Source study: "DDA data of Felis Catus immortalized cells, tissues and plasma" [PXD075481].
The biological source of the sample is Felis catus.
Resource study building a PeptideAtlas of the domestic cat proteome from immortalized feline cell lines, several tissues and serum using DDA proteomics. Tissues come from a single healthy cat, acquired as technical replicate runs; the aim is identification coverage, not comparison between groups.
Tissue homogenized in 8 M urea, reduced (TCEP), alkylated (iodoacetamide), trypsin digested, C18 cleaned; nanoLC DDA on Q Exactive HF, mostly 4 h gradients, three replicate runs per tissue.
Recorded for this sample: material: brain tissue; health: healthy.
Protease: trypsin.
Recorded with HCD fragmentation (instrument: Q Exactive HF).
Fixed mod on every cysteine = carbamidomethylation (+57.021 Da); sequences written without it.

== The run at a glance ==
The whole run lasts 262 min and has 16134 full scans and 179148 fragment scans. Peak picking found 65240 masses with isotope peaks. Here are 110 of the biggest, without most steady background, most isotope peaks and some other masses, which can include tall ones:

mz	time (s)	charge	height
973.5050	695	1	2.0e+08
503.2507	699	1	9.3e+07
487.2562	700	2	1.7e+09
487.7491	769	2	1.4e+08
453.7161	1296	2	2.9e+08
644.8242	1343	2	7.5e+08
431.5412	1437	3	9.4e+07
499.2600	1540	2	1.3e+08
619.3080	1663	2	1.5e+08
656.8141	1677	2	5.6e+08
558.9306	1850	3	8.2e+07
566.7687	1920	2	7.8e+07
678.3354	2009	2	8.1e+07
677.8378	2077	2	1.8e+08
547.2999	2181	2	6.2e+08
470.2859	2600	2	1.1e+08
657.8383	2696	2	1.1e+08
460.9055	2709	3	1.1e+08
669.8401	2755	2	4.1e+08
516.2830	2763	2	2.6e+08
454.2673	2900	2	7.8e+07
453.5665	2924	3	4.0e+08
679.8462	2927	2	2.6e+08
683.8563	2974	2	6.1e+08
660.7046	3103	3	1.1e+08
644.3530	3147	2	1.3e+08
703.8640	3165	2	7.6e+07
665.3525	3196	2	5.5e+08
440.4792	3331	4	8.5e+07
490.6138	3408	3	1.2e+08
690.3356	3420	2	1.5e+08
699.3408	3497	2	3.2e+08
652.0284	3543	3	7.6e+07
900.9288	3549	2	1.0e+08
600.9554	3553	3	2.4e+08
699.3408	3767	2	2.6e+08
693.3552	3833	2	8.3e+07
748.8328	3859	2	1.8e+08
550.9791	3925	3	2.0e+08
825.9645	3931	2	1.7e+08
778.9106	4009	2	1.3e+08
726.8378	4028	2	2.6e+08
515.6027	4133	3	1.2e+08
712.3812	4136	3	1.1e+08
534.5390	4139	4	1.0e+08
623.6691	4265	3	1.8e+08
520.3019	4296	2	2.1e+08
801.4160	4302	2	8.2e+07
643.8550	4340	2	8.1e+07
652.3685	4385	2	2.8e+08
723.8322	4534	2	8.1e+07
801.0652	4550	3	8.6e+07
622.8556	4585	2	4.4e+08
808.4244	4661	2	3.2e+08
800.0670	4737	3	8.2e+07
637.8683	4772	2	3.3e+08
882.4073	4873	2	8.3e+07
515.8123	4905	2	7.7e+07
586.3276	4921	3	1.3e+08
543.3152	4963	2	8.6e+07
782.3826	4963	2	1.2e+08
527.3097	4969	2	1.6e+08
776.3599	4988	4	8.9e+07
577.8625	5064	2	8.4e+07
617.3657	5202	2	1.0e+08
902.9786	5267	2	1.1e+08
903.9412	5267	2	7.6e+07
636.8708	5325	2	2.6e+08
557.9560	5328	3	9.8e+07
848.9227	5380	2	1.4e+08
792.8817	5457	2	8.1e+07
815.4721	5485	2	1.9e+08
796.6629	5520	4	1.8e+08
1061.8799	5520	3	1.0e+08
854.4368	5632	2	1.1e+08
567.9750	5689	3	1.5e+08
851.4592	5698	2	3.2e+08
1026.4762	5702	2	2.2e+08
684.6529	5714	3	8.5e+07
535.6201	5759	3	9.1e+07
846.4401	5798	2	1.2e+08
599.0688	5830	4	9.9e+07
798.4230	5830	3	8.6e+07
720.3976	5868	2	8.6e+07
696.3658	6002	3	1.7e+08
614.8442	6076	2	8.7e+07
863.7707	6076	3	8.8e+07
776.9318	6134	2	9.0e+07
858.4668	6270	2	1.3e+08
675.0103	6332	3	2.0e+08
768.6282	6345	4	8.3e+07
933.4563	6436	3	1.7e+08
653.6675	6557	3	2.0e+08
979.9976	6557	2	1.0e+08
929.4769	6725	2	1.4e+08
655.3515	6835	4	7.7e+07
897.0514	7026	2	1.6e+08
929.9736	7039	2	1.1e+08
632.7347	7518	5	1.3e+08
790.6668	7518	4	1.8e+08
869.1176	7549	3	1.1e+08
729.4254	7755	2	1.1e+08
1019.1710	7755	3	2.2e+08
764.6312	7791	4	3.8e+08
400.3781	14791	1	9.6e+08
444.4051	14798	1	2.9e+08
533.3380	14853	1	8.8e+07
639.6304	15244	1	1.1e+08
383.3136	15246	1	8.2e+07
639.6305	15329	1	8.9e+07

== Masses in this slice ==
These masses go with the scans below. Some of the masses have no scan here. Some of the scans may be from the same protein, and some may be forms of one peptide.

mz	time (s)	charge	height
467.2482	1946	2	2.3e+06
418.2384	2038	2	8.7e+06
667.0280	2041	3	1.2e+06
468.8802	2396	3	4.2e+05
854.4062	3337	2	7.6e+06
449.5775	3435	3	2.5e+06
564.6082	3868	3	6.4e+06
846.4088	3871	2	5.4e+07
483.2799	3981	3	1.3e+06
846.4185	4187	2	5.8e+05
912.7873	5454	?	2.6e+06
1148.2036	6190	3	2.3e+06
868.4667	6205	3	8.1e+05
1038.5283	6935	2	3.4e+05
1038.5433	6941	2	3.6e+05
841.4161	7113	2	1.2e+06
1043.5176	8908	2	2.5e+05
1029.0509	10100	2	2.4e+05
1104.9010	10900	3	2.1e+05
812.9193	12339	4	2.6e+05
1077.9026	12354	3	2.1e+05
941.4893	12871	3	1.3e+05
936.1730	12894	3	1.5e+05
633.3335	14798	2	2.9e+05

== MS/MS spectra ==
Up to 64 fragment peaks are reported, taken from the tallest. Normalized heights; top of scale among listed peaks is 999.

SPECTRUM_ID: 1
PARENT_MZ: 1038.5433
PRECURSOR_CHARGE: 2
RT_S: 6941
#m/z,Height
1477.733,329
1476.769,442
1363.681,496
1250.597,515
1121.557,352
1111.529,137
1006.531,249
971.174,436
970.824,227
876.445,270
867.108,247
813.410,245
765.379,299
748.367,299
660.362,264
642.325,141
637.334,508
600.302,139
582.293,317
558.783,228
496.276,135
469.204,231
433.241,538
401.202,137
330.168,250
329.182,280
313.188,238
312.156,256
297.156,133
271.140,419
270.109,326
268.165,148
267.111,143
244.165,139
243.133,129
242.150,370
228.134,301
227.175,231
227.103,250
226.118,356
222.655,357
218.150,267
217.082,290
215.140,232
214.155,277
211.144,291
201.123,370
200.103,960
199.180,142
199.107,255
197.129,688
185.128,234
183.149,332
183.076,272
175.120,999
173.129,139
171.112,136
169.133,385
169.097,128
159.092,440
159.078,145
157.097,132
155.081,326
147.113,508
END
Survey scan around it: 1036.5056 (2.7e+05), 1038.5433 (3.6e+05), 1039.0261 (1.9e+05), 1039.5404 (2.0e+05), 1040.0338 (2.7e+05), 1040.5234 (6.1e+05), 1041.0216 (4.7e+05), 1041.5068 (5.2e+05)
Assignment: AQASELLLEDLQQGFSQAK (99%)
Source protein: Rabaptin, RAB GTPase binding effector protein 1 (RABEP1, A0ABI7YL31)
Annotation: 147.11: y1, 183.08: b2-NH3, 200.10: b2, 201.12: y2-NH3, 218.15: y2, 271.14: b3, 312.16: int(SEL-H2O), 329.18: y3-NH3, 330.17: int(SEL), 401.20: int(ASEL), 433.24: y4, 469.20: b5-H2O, 582.29: b6-H2O, 600.30: b6, 637.33: y6, 748.37: y7-NH3, 1006.53: y9, 1121.56: y10, 1250.60: y11, 1363.68: y12, 1476.77: y13

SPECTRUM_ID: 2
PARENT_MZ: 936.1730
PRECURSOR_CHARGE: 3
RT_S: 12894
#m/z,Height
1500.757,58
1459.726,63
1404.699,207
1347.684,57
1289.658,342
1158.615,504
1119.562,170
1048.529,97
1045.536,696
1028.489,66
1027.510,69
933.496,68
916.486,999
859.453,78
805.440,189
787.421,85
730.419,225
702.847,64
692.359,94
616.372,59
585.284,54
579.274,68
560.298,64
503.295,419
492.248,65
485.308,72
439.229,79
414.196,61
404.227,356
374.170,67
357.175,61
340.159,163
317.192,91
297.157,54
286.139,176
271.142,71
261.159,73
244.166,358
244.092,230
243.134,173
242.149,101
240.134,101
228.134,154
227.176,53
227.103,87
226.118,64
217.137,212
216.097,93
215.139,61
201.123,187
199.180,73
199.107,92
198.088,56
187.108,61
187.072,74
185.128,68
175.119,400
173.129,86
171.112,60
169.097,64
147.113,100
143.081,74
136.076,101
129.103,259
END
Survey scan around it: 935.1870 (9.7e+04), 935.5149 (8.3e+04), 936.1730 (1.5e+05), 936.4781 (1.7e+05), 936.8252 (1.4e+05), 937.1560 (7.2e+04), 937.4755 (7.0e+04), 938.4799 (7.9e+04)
Assignment: KTFDSLIQDALDGLMLEGENIVSAAR (90%)
Source protein: Exocyst complex component 7 (EXOC7, A0ABI7XY91)
Annotation: 143.08: int(AA), 169.10: int(VS-H2O), 171.11: int(GL), 173.13: int(SL-CO), 175.12: y1, 185.13: int(AL), 187.07: int(DA), 187.11: int(VS), 199.18: int(LI-CO), 201.12: int(SL), 215.14: int(LE-CO), 216.10: int(QD-CO), 227.18: int(LI), 228.13: int(NI), 242.15: int(IQ), 243.13: int(LE), 244.09: int(QD), 286.14: int(LDG), 317.19: y3, 357.18: int(IQD), 404.23: y4, 414.20: int(GENI), 492.25: b4, 503.30: y5, 560.30: b10²⁺, 579.27: b5, 616.37: y6, 692.36: b6, 702.85: b13²⁺, 730.42: y7, 787.42: b7-H2O, 805.44: b7, 859.45: y8, 916.49: y9, 933.50: b8, 1027.51: y10-H2O, 1028.49: y10-NH3, 1045.54: y10, 1048.53: b9, 1119.56: b10, 1158.62: y11, 1289.66: y12, 1347.68: b12, 1404.70: b13, 1500.76: b14-NH3

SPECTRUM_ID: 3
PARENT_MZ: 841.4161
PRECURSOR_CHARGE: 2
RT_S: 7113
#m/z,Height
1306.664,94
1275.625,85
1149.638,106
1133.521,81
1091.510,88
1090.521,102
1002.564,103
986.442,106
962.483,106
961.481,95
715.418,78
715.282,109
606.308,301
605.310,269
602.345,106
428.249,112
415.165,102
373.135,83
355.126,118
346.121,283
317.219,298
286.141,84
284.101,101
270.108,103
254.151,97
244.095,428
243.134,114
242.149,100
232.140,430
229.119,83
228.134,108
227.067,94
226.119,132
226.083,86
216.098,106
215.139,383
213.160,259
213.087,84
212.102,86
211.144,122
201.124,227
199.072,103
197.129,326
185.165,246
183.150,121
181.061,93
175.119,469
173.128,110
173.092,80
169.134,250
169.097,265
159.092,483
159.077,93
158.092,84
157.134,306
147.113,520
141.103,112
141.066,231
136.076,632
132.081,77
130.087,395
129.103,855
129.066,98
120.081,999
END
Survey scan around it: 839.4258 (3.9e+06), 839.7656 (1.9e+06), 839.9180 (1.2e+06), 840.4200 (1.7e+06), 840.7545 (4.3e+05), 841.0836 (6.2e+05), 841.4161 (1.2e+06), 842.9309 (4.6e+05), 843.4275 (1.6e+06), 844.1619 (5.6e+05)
Assignment: ENMGTFSTVLWAIGR (99%)
Source protein: thioredoxin-disulfide reductase (NADPH) (TXNRD2, A0ABI7ZIH2)
Annotation: 120.08: Imm-F, 158.09: y1-NH3, 159.09: Imm-W, 175.12: y1, 216.10: a2, 226.08: b2-H2O, 227.07: b2-NH3, 232.14: y2, 242.15: int(AIG), 244.10: b2, 602.35: y5, 715.42: y6, 1002.56: y9, 1149.64: y10

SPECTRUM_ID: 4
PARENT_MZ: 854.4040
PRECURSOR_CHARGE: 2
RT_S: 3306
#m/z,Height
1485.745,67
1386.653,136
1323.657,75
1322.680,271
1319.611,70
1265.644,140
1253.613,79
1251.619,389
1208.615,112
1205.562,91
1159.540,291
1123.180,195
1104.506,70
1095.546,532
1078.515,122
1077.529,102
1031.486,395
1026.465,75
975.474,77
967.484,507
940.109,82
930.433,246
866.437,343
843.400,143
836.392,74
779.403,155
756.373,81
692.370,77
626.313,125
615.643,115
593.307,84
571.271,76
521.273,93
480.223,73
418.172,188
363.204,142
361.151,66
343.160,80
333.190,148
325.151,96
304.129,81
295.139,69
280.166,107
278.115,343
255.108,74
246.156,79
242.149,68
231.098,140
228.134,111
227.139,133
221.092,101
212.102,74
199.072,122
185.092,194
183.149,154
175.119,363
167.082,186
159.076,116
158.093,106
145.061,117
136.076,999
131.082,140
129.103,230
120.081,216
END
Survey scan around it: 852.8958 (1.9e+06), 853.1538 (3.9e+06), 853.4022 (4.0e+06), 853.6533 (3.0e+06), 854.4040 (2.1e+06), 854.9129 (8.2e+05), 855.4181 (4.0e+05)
Assignment: SAYGGLQTSSYLM(+15.99)SAR (99%)
Source protein: Neurofilament light polypeptide (NEFL, A0ABI7YWN3)
Annotation: 131.08: a2, 136.08: Imm-Y, 158.09: y1-NH3, 159.08: b2, 175.12: y1, 228.13: int(GGL), 246.16: y2, 278.12: int(YGG), 304.13: b3-H2O, 333.19: y3, 361.15: b4-H2O, 418.17: b5-H2O, 480.22: y4, 571.27: y10-H2O²⁺, 593.31: y5, 692.37: y6-CH4SO, 756.37: y6, 779.40: y7-CH4SO, 843.40: y7, 866.44: y8-CH4SO, 930.43: y8, 967.48: y9-CH4SO, 1031.49: y9, 1095.55: y10-CH4SO, 1159.54: y10, 1265.64: y12-CH4SO, 1386.65: y13

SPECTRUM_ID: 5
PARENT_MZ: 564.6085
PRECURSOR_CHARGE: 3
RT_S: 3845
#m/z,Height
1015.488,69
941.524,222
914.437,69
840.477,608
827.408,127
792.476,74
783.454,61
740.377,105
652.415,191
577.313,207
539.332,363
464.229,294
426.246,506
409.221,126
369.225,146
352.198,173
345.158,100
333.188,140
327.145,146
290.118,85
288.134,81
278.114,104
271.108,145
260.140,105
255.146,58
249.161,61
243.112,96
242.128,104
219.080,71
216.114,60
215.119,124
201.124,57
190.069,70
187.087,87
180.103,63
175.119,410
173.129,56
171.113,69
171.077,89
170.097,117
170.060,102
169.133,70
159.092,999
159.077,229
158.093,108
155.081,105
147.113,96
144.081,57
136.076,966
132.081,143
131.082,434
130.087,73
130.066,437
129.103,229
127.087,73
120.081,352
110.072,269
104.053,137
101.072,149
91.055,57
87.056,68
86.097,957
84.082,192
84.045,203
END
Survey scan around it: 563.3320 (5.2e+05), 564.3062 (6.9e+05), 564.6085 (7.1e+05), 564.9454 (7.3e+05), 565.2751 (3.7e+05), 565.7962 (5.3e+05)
Compared with scan 4, this peptide measures about 15.99 Da lighter. The peaks in common include that scan's b2, y1 and y3. Moved by the same mass: that scan's y4 to 464.23, y5 to 577.31, y6 to 740.38, y7 to 827.41, y8 to 914.44.
Assignment: SAYGGLQTSSYLMSAR (99%)
Source protein: Neurofilament light polypeptide (NEFL, A0ABI7YWN3)
Annotation: 84.05: Imm-Q-NH3, 86.10: Imm-L/I, 101.07: Imm-Q, 104.05: Imm-M, 131.08: a2, 136.08: Imm-Y, 158.09: y1-NH3, 159.08: b2, 175.12: y1, 278.11: int(YGG), 290.12: int(MSA), 333.19: y3, 464.23: y4, 577.31: y5, 740.38: y6, 827.41: y7, 914.44: y8, 1015.49: y9

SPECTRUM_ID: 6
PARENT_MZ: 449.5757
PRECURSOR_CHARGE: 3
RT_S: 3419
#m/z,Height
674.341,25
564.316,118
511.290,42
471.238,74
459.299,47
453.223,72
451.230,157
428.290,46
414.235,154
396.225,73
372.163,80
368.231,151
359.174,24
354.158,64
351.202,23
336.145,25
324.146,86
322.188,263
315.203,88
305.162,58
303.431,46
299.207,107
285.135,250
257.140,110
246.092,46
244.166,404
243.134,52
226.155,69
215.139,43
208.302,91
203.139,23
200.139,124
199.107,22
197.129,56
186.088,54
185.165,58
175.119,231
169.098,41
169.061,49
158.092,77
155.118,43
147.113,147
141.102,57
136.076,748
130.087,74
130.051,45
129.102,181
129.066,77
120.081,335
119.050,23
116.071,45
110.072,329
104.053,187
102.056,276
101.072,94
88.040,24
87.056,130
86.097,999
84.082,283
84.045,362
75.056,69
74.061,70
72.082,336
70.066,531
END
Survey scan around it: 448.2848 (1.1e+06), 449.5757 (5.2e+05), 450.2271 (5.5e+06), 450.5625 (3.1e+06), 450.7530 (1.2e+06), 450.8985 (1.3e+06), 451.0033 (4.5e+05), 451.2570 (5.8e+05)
Assignment: KGLDPYNMLAPK (99%)
Source protein: Cytochrome c oxidase subunit 5B, mitochondrial (COX5B, A0ABI7XUB4)
Annotation: 70.07: Imm-P, 74.06: y1²⁺, 84.08: Imm-K-NH3, 86.10: Imm-L/I, 87.06: Imm-N, 88.04: Imm-D, 104.05: Imm-M, 129.10: y1-H2O, 130.09: y1-NH3, 136.08: Imm-Y, 141.10: b3-H2O²⁺, 147.11: y1, 169.10: b2-NH3, 199.11: b4-NH3²⁺, 226.16: y2-H2O, 244.17: y2, 246.09: int(NM), 299.21: b3, 315.20: y3, 359.17: int(NML), 396.23: b4-H2O, 414.24: b4, 428.29: y4, 511.29: b5, 674.34: b6

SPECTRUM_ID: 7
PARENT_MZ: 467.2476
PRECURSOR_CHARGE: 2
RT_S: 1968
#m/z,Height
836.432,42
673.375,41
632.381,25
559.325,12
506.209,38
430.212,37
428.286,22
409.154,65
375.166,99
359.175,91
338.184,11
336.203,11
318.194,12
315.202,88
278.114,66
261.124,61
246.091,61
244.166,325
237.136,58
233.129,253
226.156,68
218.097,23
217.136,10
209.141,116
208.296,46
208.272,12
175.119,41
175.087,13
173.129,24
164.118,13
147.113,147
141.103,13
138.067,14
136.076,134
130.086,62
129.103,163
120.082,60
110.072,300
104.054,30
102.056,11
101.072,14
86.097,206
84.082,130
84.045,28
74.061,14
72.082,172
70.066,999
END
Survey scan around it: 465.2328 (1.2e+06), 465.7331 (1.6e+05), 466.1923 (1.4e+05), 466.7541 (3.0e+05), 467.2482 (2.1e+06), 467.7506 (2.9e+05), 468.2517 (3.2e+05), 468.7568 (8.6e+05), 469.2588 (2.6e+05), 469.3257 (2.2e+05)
Against scan 6, this peptide measures about 413.22 Da lighter. Recurring here: that scan's y1, y2, y3 and y4. Moved by the same mass: scan 6's b6 to 261.12 (b2 here).
Assignment: PYNMLAPK (99%)
Source protein: Cytochrome c oxidase subunit 5B, mitochondrial (COX5B, A0ABI7XUB4)
Annotation: 70.07: Imm-P, 84.08: Imm-K-NH3, 86.10: Imm-L/I, 104.05: Imm-M, 129.10: y1-H2O, 130.09: y1-NH3, 136.08: Imm-Y, 147.11: y1, 218.10: int(NM-CO), 226.16: y2-H2O, 233.13: a2, 244.17: y2, 246.09: int(NM), 261.12: b2, 278.11: int(YN), 315.20: y3, 359.18: int(NML), 375.17: b3, 409.15: int(YNM), 428.29: y4, 430.21: int(NMLA), 506.21: b4, 559.33: y5, 673.38: y6, 836.43: y7

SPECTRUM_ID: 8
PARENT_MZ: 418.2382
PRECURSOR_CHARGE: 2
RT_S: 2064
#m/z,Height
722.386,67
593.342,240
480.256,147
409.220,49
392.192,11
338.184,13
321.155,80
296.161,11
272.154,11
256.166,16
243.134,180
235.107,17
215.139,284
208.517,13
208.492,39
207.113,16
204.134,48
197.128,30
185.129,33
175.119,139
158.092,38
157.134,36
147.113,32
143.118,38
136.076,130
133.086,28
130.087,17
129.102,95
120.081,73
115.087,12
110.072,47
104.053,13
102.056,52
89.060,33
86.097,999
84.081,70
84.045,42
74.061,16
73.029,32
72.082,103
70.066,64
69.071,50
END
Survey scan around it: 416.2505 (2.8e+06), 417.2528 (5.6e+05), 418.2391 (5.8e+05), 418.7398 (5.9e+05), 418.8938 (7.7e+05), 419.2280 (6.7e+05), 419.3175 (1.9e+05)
Assignment: IEIAAYR (99%)
Source protein: Neurofilament light polypeptide (NEFL, A0ABI7YWN3)
Annotation: 84.05: Imm-E-H2O, 86.10: Imm-L/I, 102.06: Imm-E, 136.08: Imm-Y, 157.13: int(IA-CO), 158.09: y1-NH3, 175.12: y1, 185.13: int(IA), 207.11: int(AY-CO), 215.14: a2, 235.11: int(AY), 243.13: b2, 256.17: int(IAA), 321.16: y2-NH3, 338.18: y2, 392.19: y3-NH3, 409.22: y3, 480.26: y4, 593.34: y5, 722.39: y6

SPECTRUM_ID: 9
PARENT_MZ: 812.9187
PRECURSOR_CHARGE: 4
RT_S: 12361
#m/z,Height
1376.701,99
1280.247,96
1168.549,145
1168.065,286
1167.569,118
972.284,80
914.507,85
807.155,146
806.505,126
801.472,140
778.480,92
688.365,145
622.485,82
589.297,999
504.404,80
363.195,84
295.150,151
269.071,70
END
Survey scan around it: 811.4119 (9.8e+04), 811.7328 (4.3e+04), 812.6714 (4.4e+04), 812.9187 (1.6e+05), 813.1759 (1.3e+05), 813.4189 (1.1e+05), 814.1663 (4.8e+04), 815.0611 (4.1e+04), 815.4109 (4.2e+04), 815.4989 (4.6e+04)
Assignment: IPDRPYSLFEGM(+15.99)AGAIHFLSDILVPETSR at M+1 (55%)
Source protein: LanC like 2 (LANCL2, A0ABI7XKE2), if the peptide is right
Annotation: 295.15: y5²⁺, 589.30: y5, 688.37: y6, 1167.57: b21²⁺, 1168.07: b21²⁺ M+1

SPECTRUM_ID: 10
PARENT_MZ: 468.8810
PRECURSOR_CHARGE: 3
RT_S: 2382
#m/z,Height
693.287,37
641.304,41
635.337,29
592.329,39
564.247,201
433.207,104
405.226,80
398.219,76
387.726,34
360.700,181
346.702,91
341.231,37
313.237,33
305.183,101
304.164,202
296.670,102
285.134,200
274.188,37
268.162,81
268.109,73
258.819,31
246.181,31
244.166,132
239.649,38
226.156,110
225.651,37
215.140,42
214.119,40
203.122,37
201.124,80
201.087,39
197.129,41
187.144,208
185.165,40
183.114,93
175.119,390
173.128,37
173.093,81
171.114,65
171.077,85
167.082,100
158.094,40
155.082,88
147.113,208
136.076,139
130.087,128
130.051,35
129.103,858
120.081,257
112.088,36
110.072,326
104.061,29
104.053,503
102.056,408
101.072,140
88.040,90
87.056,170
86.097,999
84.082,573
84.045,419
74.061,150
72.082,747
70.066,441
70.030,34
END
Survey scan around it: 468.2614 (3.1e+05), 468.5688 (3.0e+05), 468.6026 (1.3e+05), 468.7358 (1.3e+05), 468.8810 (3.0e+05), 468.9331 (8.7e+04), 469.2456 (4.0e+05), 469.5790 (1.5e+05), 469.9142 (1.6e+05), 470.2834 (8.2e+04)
Assignment: FHLGGEAEMEER (99%)
Source protein: LanC like 2 (LANCL2, A0ABI7XKE2)
Annotation: 84.05: Imm-E-H2O, 86.10: Imm-L/I, 102.06: Imm-E, 104.05: Imm-M, 110.07: Imm-H, 112.09: Imm-R-NH3, 120.08: Imm-F, 158.09: y1-NH3, 175.12: y1, 285.13: b2, 304.16: y2, 398.22: b3, 433.21: y3, 564.25: y4, 641.30: b6, 693.29: y5

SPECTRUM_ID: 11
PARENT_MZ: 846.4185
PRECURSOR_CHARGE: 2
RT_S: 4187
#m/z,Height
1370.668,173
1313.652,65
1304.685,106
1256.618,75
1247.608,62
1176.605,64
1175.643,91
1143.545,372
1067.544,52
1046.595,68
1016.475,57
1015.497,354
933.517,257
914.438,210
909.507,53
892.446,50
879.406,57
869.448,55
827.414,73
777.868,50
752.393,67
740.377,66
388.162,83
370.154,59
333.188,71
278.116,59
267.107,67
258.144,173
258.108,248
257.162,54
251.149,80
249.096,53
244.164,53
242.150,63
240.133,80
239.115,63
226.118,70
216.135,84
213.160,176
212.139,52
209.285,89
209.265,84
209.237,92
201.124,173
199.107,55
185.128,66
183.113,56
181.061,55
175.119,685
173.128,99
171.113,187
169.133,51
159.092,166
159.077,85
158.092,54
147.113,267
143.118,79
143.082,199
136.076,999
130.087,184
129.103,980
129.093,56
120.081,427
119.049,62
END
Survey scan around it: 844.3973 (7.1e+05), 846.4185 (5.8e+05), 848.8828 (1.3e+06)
The same neutral mass as scan 5, in a different charge state, but 6 min later. Shared peaks include that scan's b2, y1, y3, y6, y7, y8 and y9.
Assignment: SAYGGLQTSSYLMSAR (99%)
Source protein: Neurofilament light polypeptide (NEFL, A0ABI7YWN3)
Annotation: 136.08: Imm-Y, 158.09: y1-NH3, 159.08: b2, 175.12: y1, 278.12: int(YGG), 333.19: y3, 740.38: y6, 827.41: y7, 914.44: y8, 1015.50: y9, 1143.55: y10, 1256.62: y11, 1313.65: y12, 1370.67: y13

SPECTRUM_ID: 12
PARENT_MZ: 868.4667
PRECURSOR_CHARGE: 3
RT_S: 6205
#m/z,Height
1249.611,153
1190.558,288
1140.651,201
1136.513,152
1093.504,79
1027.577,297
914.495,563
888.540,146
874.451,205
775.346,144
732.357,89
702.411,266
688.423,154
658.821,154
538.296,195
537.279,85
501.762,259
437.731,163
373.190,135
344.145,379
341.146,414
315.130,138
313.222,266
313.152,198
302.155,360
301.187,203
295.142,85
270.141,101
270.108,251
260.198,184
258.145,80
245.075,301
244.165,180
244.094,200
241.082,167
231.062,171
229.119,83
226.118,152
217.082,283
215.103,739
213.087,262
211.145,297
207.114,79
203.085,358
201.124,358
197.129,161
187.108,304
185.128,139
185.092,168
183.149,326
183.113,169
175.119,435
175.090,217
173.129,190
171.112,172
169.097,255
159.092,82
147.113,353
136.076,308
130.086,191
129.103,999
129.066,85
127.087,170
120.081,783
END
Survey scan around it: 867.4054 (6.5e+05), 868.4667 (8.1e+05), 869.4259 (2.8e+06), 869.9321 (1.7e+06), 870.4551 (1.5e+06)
Assignment: HSLHASLQQAENFILPDTIEALR (90%)
Source protein: Rabaptin, RAB GTPase binding effector protein 1 (RABEP1, A0ABI7YL31)
Annotation: 120.08: Imm-F, 175.12: y1, 229.12: b4-H2O²⁺, 301.19: y5²⁺, 315.13: int(AEN), 437.73: b8²⁺, 501.76: b9²⁺, 537.28: b10²⁺, 658.82: b12²⁺, 702.41: y6, 732.36: b13²⁺, 874.45: b8, 914.50: y8, 1027.58: y9, 1140.65: y10

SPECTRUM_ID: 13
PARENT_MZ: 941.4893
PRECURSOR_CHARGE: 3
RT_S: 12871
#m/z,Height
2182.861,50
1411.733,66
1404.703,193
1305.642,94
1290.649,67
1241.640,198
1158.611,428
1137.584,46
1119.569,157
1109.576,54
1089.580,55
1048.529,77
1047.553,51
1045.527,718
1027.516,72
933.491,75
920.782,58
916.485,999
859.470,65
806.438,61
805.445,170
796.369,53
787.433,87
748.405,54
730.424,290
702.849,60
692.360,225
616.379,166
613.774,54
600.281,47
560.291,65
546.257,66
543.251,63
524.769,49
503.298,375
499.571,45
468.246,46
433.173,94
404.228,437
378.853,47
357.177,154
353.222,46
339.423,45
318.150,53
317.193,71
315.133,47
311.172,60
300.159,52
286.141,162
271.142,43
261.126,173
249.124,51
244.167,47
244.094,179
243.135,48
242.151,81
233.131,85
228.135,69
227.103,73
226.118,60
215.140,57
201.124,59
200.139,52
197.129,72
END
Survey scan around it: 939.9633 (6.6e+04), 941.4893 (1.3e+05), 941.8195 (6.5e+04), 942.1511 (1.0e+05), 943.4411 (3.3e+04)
Against scan 2, the neutral mass is about 15.95 Da heavier. Shared peaks include scan 2's y4, y5, y6, y7, y8, y9, y10 and y11.
Assignment: KTFDSLIQDALDGLM(+15.99)LEGENIVSAAR (99%)
Source protein: Exocyst complex component 7 (EXOC7, A0ABI7XY91)
Annotation: 200.14: int(NI-CO), 201.12: int(SL), 215.14: int(LE-CO), 228.14: int(NI), 233.13: int(LM(+15.99)-CO), 242.15: int(IQ), 243.14: int(LE), 244.09: int(QD), 249.12: int(TF), 261.13: int(LM(+15.99)), 286.14: int(LDG), 317.19: y3, 318.15: int(GLM(+15.99)), 357.18: int(IQD), 404.23: y4, 433.17: int(DGLM(+15.99)), 503.30: y5, 524.77: b9²⁺, 560.29: b10²⁺, 616.38: y6, 692.36: b6, 702.85: b13²⁺, 730.42: y7, 787.43: b7-H2O, 805.45: b7, 859.47: y8, 916.49: y9, 1027.52: y10-H2O, 1045.53: y10, 1048.53: b9, 1119.57: b10, 1158.61: y11, 1305.64: y12, 1404.70: b13

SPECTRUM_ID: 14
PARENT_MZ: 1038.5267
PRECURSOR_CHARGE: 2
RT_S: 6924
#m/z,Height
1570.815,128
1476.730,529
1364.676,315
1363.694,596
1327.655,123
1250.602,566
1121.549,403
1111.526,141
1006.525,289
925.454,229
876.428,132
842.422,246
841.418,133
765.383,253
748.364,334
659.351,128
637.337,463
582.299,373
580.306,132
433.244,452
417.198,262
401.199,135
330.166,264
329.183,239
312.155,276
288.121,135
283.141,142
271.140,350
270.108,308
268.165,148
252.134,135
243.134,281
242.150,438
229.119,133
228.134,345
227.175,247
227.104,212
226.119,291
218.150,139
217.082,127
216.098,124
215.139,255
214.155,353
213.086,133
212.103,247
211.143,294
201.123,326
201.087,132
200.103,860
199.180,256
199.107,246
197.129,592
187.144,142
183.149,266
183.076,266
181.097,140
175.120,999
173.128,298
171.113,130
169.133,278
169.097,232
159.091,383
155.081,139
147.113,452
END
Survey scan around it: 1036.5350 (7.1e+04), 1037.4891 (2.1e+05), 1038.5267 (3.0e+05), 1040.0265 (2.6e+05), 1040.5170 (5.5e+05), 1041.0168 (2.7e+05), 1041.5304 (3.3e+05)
Same precursor as scan 1 and at about the same time. Shared peaks include that scan's y1, y2, y4, y6, y9, y10, y11 and y12.
Assignment: AQASELLLEDLQQGFSQAK (99%)
Source protein: Rabaptin, RAB GTPase binding effector protein 1 (RABEP1, A0ABI7YL31)
Annotation: 147.11: y1, 183.08: b2-NH3, 200.10: b2, 201.12: y2-NH3, 218.15: y2, 270.11: int(ASE-H2O), 271.14: b3, 288.12: int(ASE), 312.16: int(SEL-H2O), 329.18: y3-NH3, 330.17: int(SEL), 433.24: y4, 580.31: y5, 582.30: b6-H2O, 637.34: y6, 748.36: y7-NH3, 765.38: y7, 876.43: y8-NH3, 1006.53: y9, 1121.55: y10, 1250.60: y11, 1363.69: y12

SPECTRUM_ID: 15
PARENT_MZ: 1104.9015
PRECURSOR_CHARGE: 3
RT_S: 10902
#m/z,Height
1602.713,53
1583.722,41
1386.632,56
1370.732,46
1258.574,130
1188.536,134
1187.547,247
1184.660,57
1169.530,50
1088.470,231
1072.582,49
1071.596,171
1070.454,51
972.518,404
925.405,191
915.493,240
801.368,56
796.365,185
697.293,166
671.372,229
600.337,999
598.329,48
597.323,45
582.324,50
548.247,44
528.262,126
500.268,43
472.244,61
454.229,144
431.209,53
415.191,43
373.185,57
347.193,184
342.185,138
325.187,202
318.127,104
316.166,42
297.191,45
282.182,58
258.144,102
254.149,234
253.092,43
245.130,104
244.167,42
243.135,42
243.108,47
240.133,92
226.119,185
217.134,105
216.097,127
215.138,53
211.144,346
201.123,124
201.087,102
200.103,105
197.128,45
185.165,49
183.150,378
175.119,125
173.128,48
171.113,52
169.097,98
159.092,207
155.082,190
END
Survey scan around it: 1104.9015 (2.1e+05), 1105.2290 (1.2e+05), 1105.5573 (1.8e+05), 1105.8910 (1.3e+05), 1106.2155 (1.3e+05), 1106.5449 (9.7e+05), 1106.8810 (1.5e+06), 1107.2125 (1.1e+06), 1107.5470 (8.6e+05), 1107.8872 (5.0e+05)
Assignment: EALDHMVEYVAQNTPIMWLVGPFAPGVAEK (99%)
Source protein: Perilipin (PLIN3, A0ABI8AS21)
Annotation: 155.08: int(GP), 159.09: Imm-W, 169.10: int(AP), 171.11: int(VA), 183.15: int(PI-CO), 200.10: int(AQ), 201.09: b2, 211.14: int(PI), 216.10: int(NT), 226.12: int(APG), 243.11: int(QN), 243.14: y5-H2O²⁺, 245.13: int(IM), 253.09: int(DH), 254.15: int(VGP), 258.14: y2-H2O, 316.17: int(PFA), 318.13: int(MW), 325.19: int(APGV), 342.19: int(PIM), 347.19: y3, 373.19: int(GPFA), 415.19: int(AQNT), 431.21: int(IMW), 454.23: int(PGVAE), 528.26: int(PIMW), 548.25: b5-H2O, 582.32: y6-H2O, 600.34: y6, 671.37: y7, 697.29: b6, 796.37: b7, 801.37: b14²⁺, 915.49: y9, 925.41: b8, 972.52: y10, 1070.45: b9-H2O, 1071.60: y11, 1088.47: b9, 1169.53: b10-H2O, 1184.66: y12, 1187.55: b10, 1258.57: b11, 1370.73: y13, 1386.63: b12, 1583.72: b14-H2O

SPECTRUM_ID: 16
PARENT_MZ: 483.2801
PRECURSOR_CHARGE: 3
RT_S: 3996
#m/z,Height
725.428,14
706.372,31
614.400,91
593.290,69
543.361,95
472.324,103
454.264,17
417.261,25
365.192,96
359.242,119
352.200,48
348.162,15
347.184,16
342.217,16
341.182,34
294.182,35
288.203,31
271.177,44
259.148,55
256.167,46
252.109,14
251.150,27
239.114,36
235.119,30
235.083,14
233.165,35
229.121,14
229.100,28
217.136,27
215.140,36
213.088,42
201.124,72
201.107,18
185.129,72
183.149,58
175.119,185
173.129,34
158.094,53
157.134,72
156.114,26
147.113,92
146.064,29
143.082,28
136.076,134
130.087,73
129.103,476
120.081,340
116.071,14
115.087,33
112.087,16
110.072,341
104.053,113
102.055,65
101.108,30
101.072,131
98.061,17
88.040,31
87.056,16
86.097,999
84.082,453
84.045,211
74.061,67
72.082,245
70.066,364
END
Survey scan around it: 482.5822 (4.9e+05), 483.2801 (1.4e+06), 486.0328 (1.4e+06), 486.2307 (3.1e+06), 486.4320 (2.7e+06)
Assignment: INHPMLQAALALR (99%)
Source protein: AB hydrolase-1 domain-containing protein (EPHX2, A0ABI7ZL20)
Annotation: 70.07: Imm-P, 84.05: Imm-Q-NH3, 86.10: Imm-L/I, 87.06: Imm-N, 101.07: Imm-Q, 104.05: Imm-M, 110.07: Imm-H, 112.09: Imm-R-NH3, 115.09: int(AA-CO), 143.08: int(AA), 157.13: int(AL-CO), 158.09: y1-NH3, 175.12: y1, 185.13: int(AL), 201.11: int(PM-CO), 229.10: int(PM), 235.12: int(HP), 252.11: int(NH), 256.17: int(AAL), 271.18: y2-NH3, 288.20: y2, 342.22: y3-NH3, 347.18: b3-H2O, 348.16: b3-NH3, 359.24: y3, 365.19: b3, 472.32: y4, 543.36: y5, 593.29: b5, 614.40: y6, 706.37: b6, 725.43: y7-NH3

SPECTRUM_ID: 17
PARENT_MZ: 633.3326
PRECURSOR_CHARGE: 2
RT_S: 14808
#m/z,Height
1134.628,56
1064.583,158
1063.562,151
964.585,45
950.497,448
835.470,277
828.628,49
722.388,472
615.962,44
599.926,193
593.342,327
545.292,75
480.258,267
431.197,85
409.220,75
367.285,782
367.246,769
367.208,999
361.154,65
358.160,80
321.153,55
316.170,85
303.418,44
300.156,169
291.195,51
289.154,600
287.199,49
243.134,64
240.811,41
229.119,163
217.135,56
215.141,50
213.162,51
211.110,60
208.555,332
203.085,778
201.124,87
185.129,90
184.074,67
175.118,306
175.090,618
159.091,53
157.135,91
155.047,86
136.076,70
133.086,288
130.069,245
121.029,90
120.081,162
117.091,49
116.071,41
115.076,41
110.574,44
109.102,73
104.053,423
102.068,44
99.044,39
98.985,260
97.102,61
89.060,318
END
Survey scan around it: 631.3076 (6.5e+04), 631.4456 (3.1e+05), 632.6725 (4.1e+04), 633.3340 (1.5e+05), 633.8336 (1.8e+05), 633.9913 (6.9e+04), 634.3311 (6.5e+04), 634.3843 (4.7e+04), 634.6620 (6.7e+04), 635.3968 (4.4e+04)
Relative to scan 8, this peptide measures about 430.19 Da heavier. The peaks in common include that scan's y1, y3, y4, y5 and y6.
Assignment: MALDIEIAAYR (99%)
Source protein: Neurofilament light polypeptide (NEFL, A0ABI7YWN3)
Annotation: 104.05: Imm-M, 136.08: Imm-Y, 175.09: a2, 175.12: y1, 203.09: b2, 300.16: int(ALD), 316.17: b3, 321.15: y2-NH3, 358.16: int(DIE), 409.22: y3, 431.20: b4, 480.26: y4, 593.34: y5, 722.39: y6, 835.47: y7, 950.50: y8, 1134.63: y10

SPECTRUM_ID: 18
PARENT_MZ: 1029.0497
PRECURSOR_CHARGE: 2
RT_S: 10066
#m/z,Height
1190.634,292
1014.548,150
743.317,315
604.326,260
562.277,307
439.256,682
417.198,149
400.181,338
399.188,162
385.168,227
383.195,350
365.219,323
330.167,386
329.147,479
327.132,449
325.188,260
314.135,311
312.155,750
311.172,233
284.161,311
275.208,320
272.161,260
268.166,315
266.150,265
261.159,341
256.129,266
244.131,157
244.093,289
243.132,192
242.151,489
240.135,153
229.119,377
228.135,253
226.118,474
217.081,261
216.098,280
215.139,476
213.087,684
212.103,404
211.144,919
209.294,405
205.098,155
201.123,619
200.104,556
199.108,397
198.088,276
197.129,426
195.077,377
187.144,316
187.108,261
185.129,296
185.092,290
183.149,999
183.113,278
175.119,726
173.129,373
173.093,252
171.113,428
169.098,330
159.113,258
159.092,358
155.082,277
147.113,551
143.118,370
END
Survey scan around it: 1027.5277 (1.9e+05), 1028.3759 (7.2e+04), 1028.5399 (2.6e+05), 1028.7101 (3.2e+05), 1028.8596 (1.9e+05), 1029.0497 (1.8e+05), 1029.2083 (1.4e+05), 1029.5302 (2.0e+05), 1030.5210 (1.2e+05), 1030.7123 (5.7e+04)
Assignment: AQEALLQLAQALSLMETVK (55%)
Source protein: Perilipin (PLIN3, A0ABI8AS21), if the peptide is right
Annotation: 147.11: y1, 200.10: b2, 329.15: b3, 400.18: b4, 1190.63: y11

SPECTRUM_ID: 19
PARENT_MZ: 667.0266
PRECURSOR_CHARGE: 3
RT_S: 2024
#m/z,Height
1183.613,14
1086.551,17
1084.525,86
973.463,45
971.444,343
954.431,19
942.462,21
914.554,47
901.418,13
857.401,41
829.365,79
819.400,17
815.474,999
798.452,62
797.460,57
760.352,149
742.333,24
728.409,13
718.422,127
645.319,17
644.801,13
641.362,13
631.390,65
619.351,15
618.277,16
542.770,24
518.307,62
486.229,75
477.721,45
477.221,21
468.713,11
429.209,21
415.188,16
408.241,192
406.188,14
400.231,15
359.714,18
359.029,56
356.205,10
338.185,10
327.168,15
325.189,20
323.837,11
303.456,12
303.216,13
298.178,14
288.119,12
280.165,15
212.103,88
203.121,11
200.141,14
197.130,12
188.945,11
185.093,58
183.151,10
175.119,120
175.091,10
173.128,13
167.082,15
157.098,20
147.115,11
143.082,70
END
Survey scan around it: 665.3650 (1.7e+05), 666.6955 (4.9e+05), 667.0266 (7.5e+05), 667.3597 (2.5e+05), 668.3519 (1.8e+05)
Assignment: AASGTKEDPNLVPSITNKR at M+1 (90%)
Annotation: 143.08: b2, 157.10: int(PS-CO), 167.08: int(PS-H2O), 175.12: y1, 185.09: int(PS), 197.13: int(VP), 212.10: b3-H2O, 280.17: int(PSI-H2O), 298.18: int(PSI), 303.22: y2, 325.19: int(PNL), 359.71: y6²⁺, 400.23: y3-NH3, 408.24: y7²⁺, 429.21: b9²⁺, 477.22: b10-H2O²⁺, 477.72: b10-NH3²⁺, 486.23: b10²⁺, 518.31: y4, 542.77: b11²⁺, 631.39: y5, 641.36: int(PSITNK), 645.32: b7, 718.42: y6, 742.33: b8-H2O, 760.35: b8, 797.46: y7-H2O, 798.45: y7-NH3, 815.47: y7, 857.40: b9, 914.55: y8, 954.43: b10-NH3, 971.44: b10, 1084.53: b11, 1183.61: b12

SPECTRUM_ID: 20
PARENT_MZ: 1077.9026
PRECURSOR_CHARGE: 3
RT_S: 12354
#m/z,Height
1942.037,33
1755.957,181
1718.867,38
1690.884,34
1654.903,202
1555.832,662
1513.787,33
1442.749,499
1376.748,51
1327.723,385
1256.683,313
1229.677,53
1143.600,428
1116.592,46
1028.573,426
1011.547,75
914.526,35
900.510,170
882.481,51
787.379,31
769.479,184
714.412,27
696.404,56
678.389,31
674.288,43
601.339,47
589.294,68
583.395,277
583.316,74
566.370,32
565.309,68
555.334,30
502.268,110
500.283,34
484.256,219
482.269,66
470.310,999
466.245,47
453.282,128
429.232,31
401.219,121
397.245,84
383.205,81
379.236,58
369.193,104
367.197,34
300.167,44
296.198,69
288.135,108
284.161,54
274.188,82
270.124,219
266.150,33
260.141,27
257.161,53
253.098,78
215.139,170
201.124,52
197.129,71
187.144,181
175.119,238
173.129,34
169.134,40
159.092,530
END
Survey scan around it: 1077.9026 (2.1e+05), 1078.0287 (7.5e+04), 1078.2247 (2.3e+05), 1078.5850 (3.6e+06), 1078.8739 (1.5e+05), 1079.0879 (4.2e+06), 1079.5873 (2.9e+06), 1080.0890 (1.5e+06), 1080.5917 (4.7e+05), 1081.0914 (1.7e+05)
Assignment: IPDRPYSLFEGMAGAIHFLSDILVPETSR (90%)
Source protein: LanC like 2 (LANCL2, A0ABI7XKE2)
Annotation: 175.12: y1, 482.27: b4, 589.29: y5, 914.53: y8, 1011.55: y9-H2O, 1116.59: y10, 1229.68: y11, 1376.75: y12, 1513.79: y13, 1718.87: b16
Looks chimeric with: TLWTVLDAIDQMWLPVVR (2+), giving 215.14: b2, 274.19: y2, 401.22: b3, 470.31: y4, 502.27: b4, 583.40: y5, 601.34: b5, 900.51: y7, 1028.57: y8, 1143.60: y9, 1256.68: y10, 1327.72: y11, 1442.75: y12, 1555.83: y13, 1654.90: y14, 1755.96: y15, 1942.04: y16

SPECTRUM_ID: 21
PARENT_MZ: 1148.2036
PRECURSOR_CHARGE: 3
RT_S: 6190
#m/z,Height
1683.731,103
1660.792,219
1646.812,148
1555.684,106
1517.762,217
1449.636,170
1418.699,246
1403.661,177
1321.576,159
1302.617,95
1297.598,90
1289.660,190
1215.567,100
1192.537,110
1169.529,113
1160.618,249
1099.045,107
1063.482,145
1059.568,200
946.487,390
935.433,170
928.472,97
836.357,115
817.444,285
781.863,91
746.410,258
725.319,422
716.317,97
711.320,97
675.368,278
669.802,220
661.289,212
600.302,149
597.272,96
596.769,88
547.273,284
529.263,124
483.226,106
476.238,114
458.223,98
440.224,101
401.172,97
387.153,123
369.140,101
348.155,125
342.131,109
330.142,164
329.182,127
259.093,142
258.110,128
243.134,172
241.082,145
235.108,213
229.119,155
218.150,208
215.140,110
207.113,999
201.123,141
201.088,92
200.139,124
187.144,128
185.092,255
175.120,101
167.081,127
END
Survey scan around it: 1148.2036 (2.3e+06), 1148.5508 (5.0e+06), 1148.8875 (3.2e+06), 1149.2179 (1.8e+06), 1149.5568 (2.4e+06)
Assignment: SFPSYYTSHVQEEQIEVEETIEAAKAEEAK (99%)
Source protein: Neurofilament light polypeptide (NEFL, A0ABI7YWN3)
Annotation: 167.08: int(PS-H2O), 185.09: int(PS), 187.14: int(TI-CO), 200.14: y2-H2O, 201.09: int(EA), 201.12: y2-NH3, 207.11: a2, 215.14: int(TI), 218.15: y2, 229.12: int(EV), 235.11: b2, 241.08: int(EE-H2O), 243.13: int(IE), 258.11: int(QE), 259.09: int(EE), 329.18: y3-H2O, 348.16: int(PSY), 369.14: int(QEE-H2O), 387.15: int(QEE), 458.22: y4-H2O, 476.24: y4, 529.26: y5-H2O, 547.27: y5, 675.37: y6, 746.41: y7, 817.44: y8, 928.47: y9-H2O, 946.49: y9, 1059.57: y10, 1160.62: y11, 1169.53: b10, 1192.54: b20²⁺, 1289.66: y12, 1297.60: b11, 1418.70: y13, 1517.76: y14, 1555.68: b13, 1646.81: y15, 1683.73: b14

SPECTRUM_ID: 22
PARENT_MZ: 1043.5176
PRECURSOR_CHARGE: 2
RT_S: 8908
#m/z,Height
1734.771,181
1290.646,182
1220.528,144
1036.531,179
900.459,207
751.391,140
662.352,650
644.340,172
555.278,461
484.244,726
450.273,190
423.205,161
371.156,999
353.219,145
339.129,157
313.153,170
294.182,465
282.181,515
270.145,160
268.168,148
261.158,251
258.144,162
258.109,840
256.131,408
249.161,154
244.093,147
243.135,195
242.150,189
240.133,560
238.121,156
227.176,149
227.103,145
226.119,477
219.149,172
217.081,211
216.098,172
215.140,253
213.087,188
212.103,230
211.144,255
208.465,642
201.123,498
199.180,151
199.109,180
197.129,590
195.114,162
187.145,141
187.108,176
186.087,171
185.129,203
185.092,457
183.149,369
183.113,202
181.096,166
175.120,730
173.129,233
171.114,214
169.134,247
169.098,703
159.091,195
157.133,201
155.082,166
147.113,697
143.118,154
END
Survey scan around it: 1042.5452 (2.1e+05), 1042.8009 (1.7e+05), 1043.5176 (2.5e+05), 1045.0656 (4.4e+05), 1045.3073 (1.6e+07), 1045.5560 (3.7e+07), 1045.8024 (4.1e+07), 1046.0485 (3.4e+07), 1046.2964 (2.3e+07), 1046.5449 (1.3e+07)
Assignment: (+42.01)-AAADLAQIADVDIDPDGVFK (99%)
Source protein: 14 kDa phosphohistidine phosphatase (PHPT1, A0ABI8AJE9)
Annotation: 147.11: y1, 185.09: b2, 238.12: b3-H2O, 256.13: b3, 258.11: int(AAD), 294.18: y2, 371.16: b4, 450.27: y4, 484.24: b5, 555.28: b6, 644.34: y6-H2O, 662.35: y6

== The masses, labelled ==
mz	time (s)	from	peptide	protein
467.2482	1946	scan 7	PYNMLAPK	COX5B
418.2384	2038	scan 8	IEIAAYR	NEFL
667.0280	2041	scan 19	AASGTKEDPNLVPSITNKR at M+1	-
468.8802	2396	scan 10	FHLGGEAEMEER	LANCL2
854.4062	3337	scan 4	SAYGGLQTSSYLM(+15.99)SAR	NEFL
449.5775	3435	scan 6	KGLDPYNMLAPK	COX5B
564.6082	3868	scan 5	SAYGGLQTSSYLMSAR	NEFL
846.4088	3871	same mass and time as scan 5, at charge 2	SAYGGLQTSSYLMSAR	NEFL
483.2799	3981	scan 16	INHPMLQAALALR	EPHX2
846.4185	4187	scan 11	SAYGGLQTSSYLMSAR	NEFL
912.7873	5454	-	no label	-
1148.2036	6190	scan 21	SFPSYYTSHVQEEQIEVEETIEAAKAEEAK	NEFL
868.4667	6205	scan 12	HSLHASLQQAENFILPDTIEALR	RABEP1
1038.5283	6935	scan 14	AQASELLLEDLQQGFSQAK	RABEP1
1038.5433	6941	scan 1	AQASELLLEDLQQGFSQAK	RABEP1
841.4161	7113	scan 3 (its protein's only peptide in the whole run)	ENMGTFSTVLWAIGR	TXNRD2 (rests on one peptide)
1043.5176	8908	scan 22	(+42.01)-AAADLAQIADVDIDPDGVFK	PHPT1
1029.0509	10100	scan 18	AQEALLQLAQALSLMETVK (uncertain)	PLIN3, if the peptide is right
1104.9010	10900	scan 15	EALDHMVEYVAQNTPIMWLVGPFAPGVAEK	PLIN3
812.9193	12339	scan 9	IPDRPYSLFEGM(+15.99)AGAIHFLSDILVPETSR at M+1 (uncertain)	LANCL2, if the peptide is right
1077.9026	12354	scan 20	IPDRPYSLFEGMAGAIHFLSDILVPETSR	LANCL2
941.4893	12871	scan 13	KTFDSLIQDALDGLM(+15.99)LEGENIVSAAR	EXOC7
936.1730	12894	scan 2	KTFDSLIQDALDGLMLEGENIVSAAR	EXOC7
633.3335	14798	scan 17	MALDIEIAAYR	NEFL

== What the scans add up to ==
- Scans 1, 12 and 14: 2 peptides of Rabaptin, RAB GTPase binding effector protein 1 (RABEP1, A0ABI7YL31). These scans cover residues 709-727 and 762-784 of its 968 residues.
- Scans 4, 5, 8, 11, 17 and 21: 4 peptides of Neurofilament light polypeptide (NEFL, A0ABI7YWN3). These scans cover residues 402-412 and 444-489 of its 564 residues.
- Scans 6 and 7: 2 peptides of Cytochrome c oxidase subunit 5B, mitochondrial (COX5B, A0ABI7XUB4). These scans cover residues 57-68 of its 129 residues.
- Scans 10 and 20: 2 peptides of LanC like 2 (LANCL2, A0ABI7XKE2). These scans cover residues 11-22 and 410-438 of its 454 residues. Scan 9 may belong here too.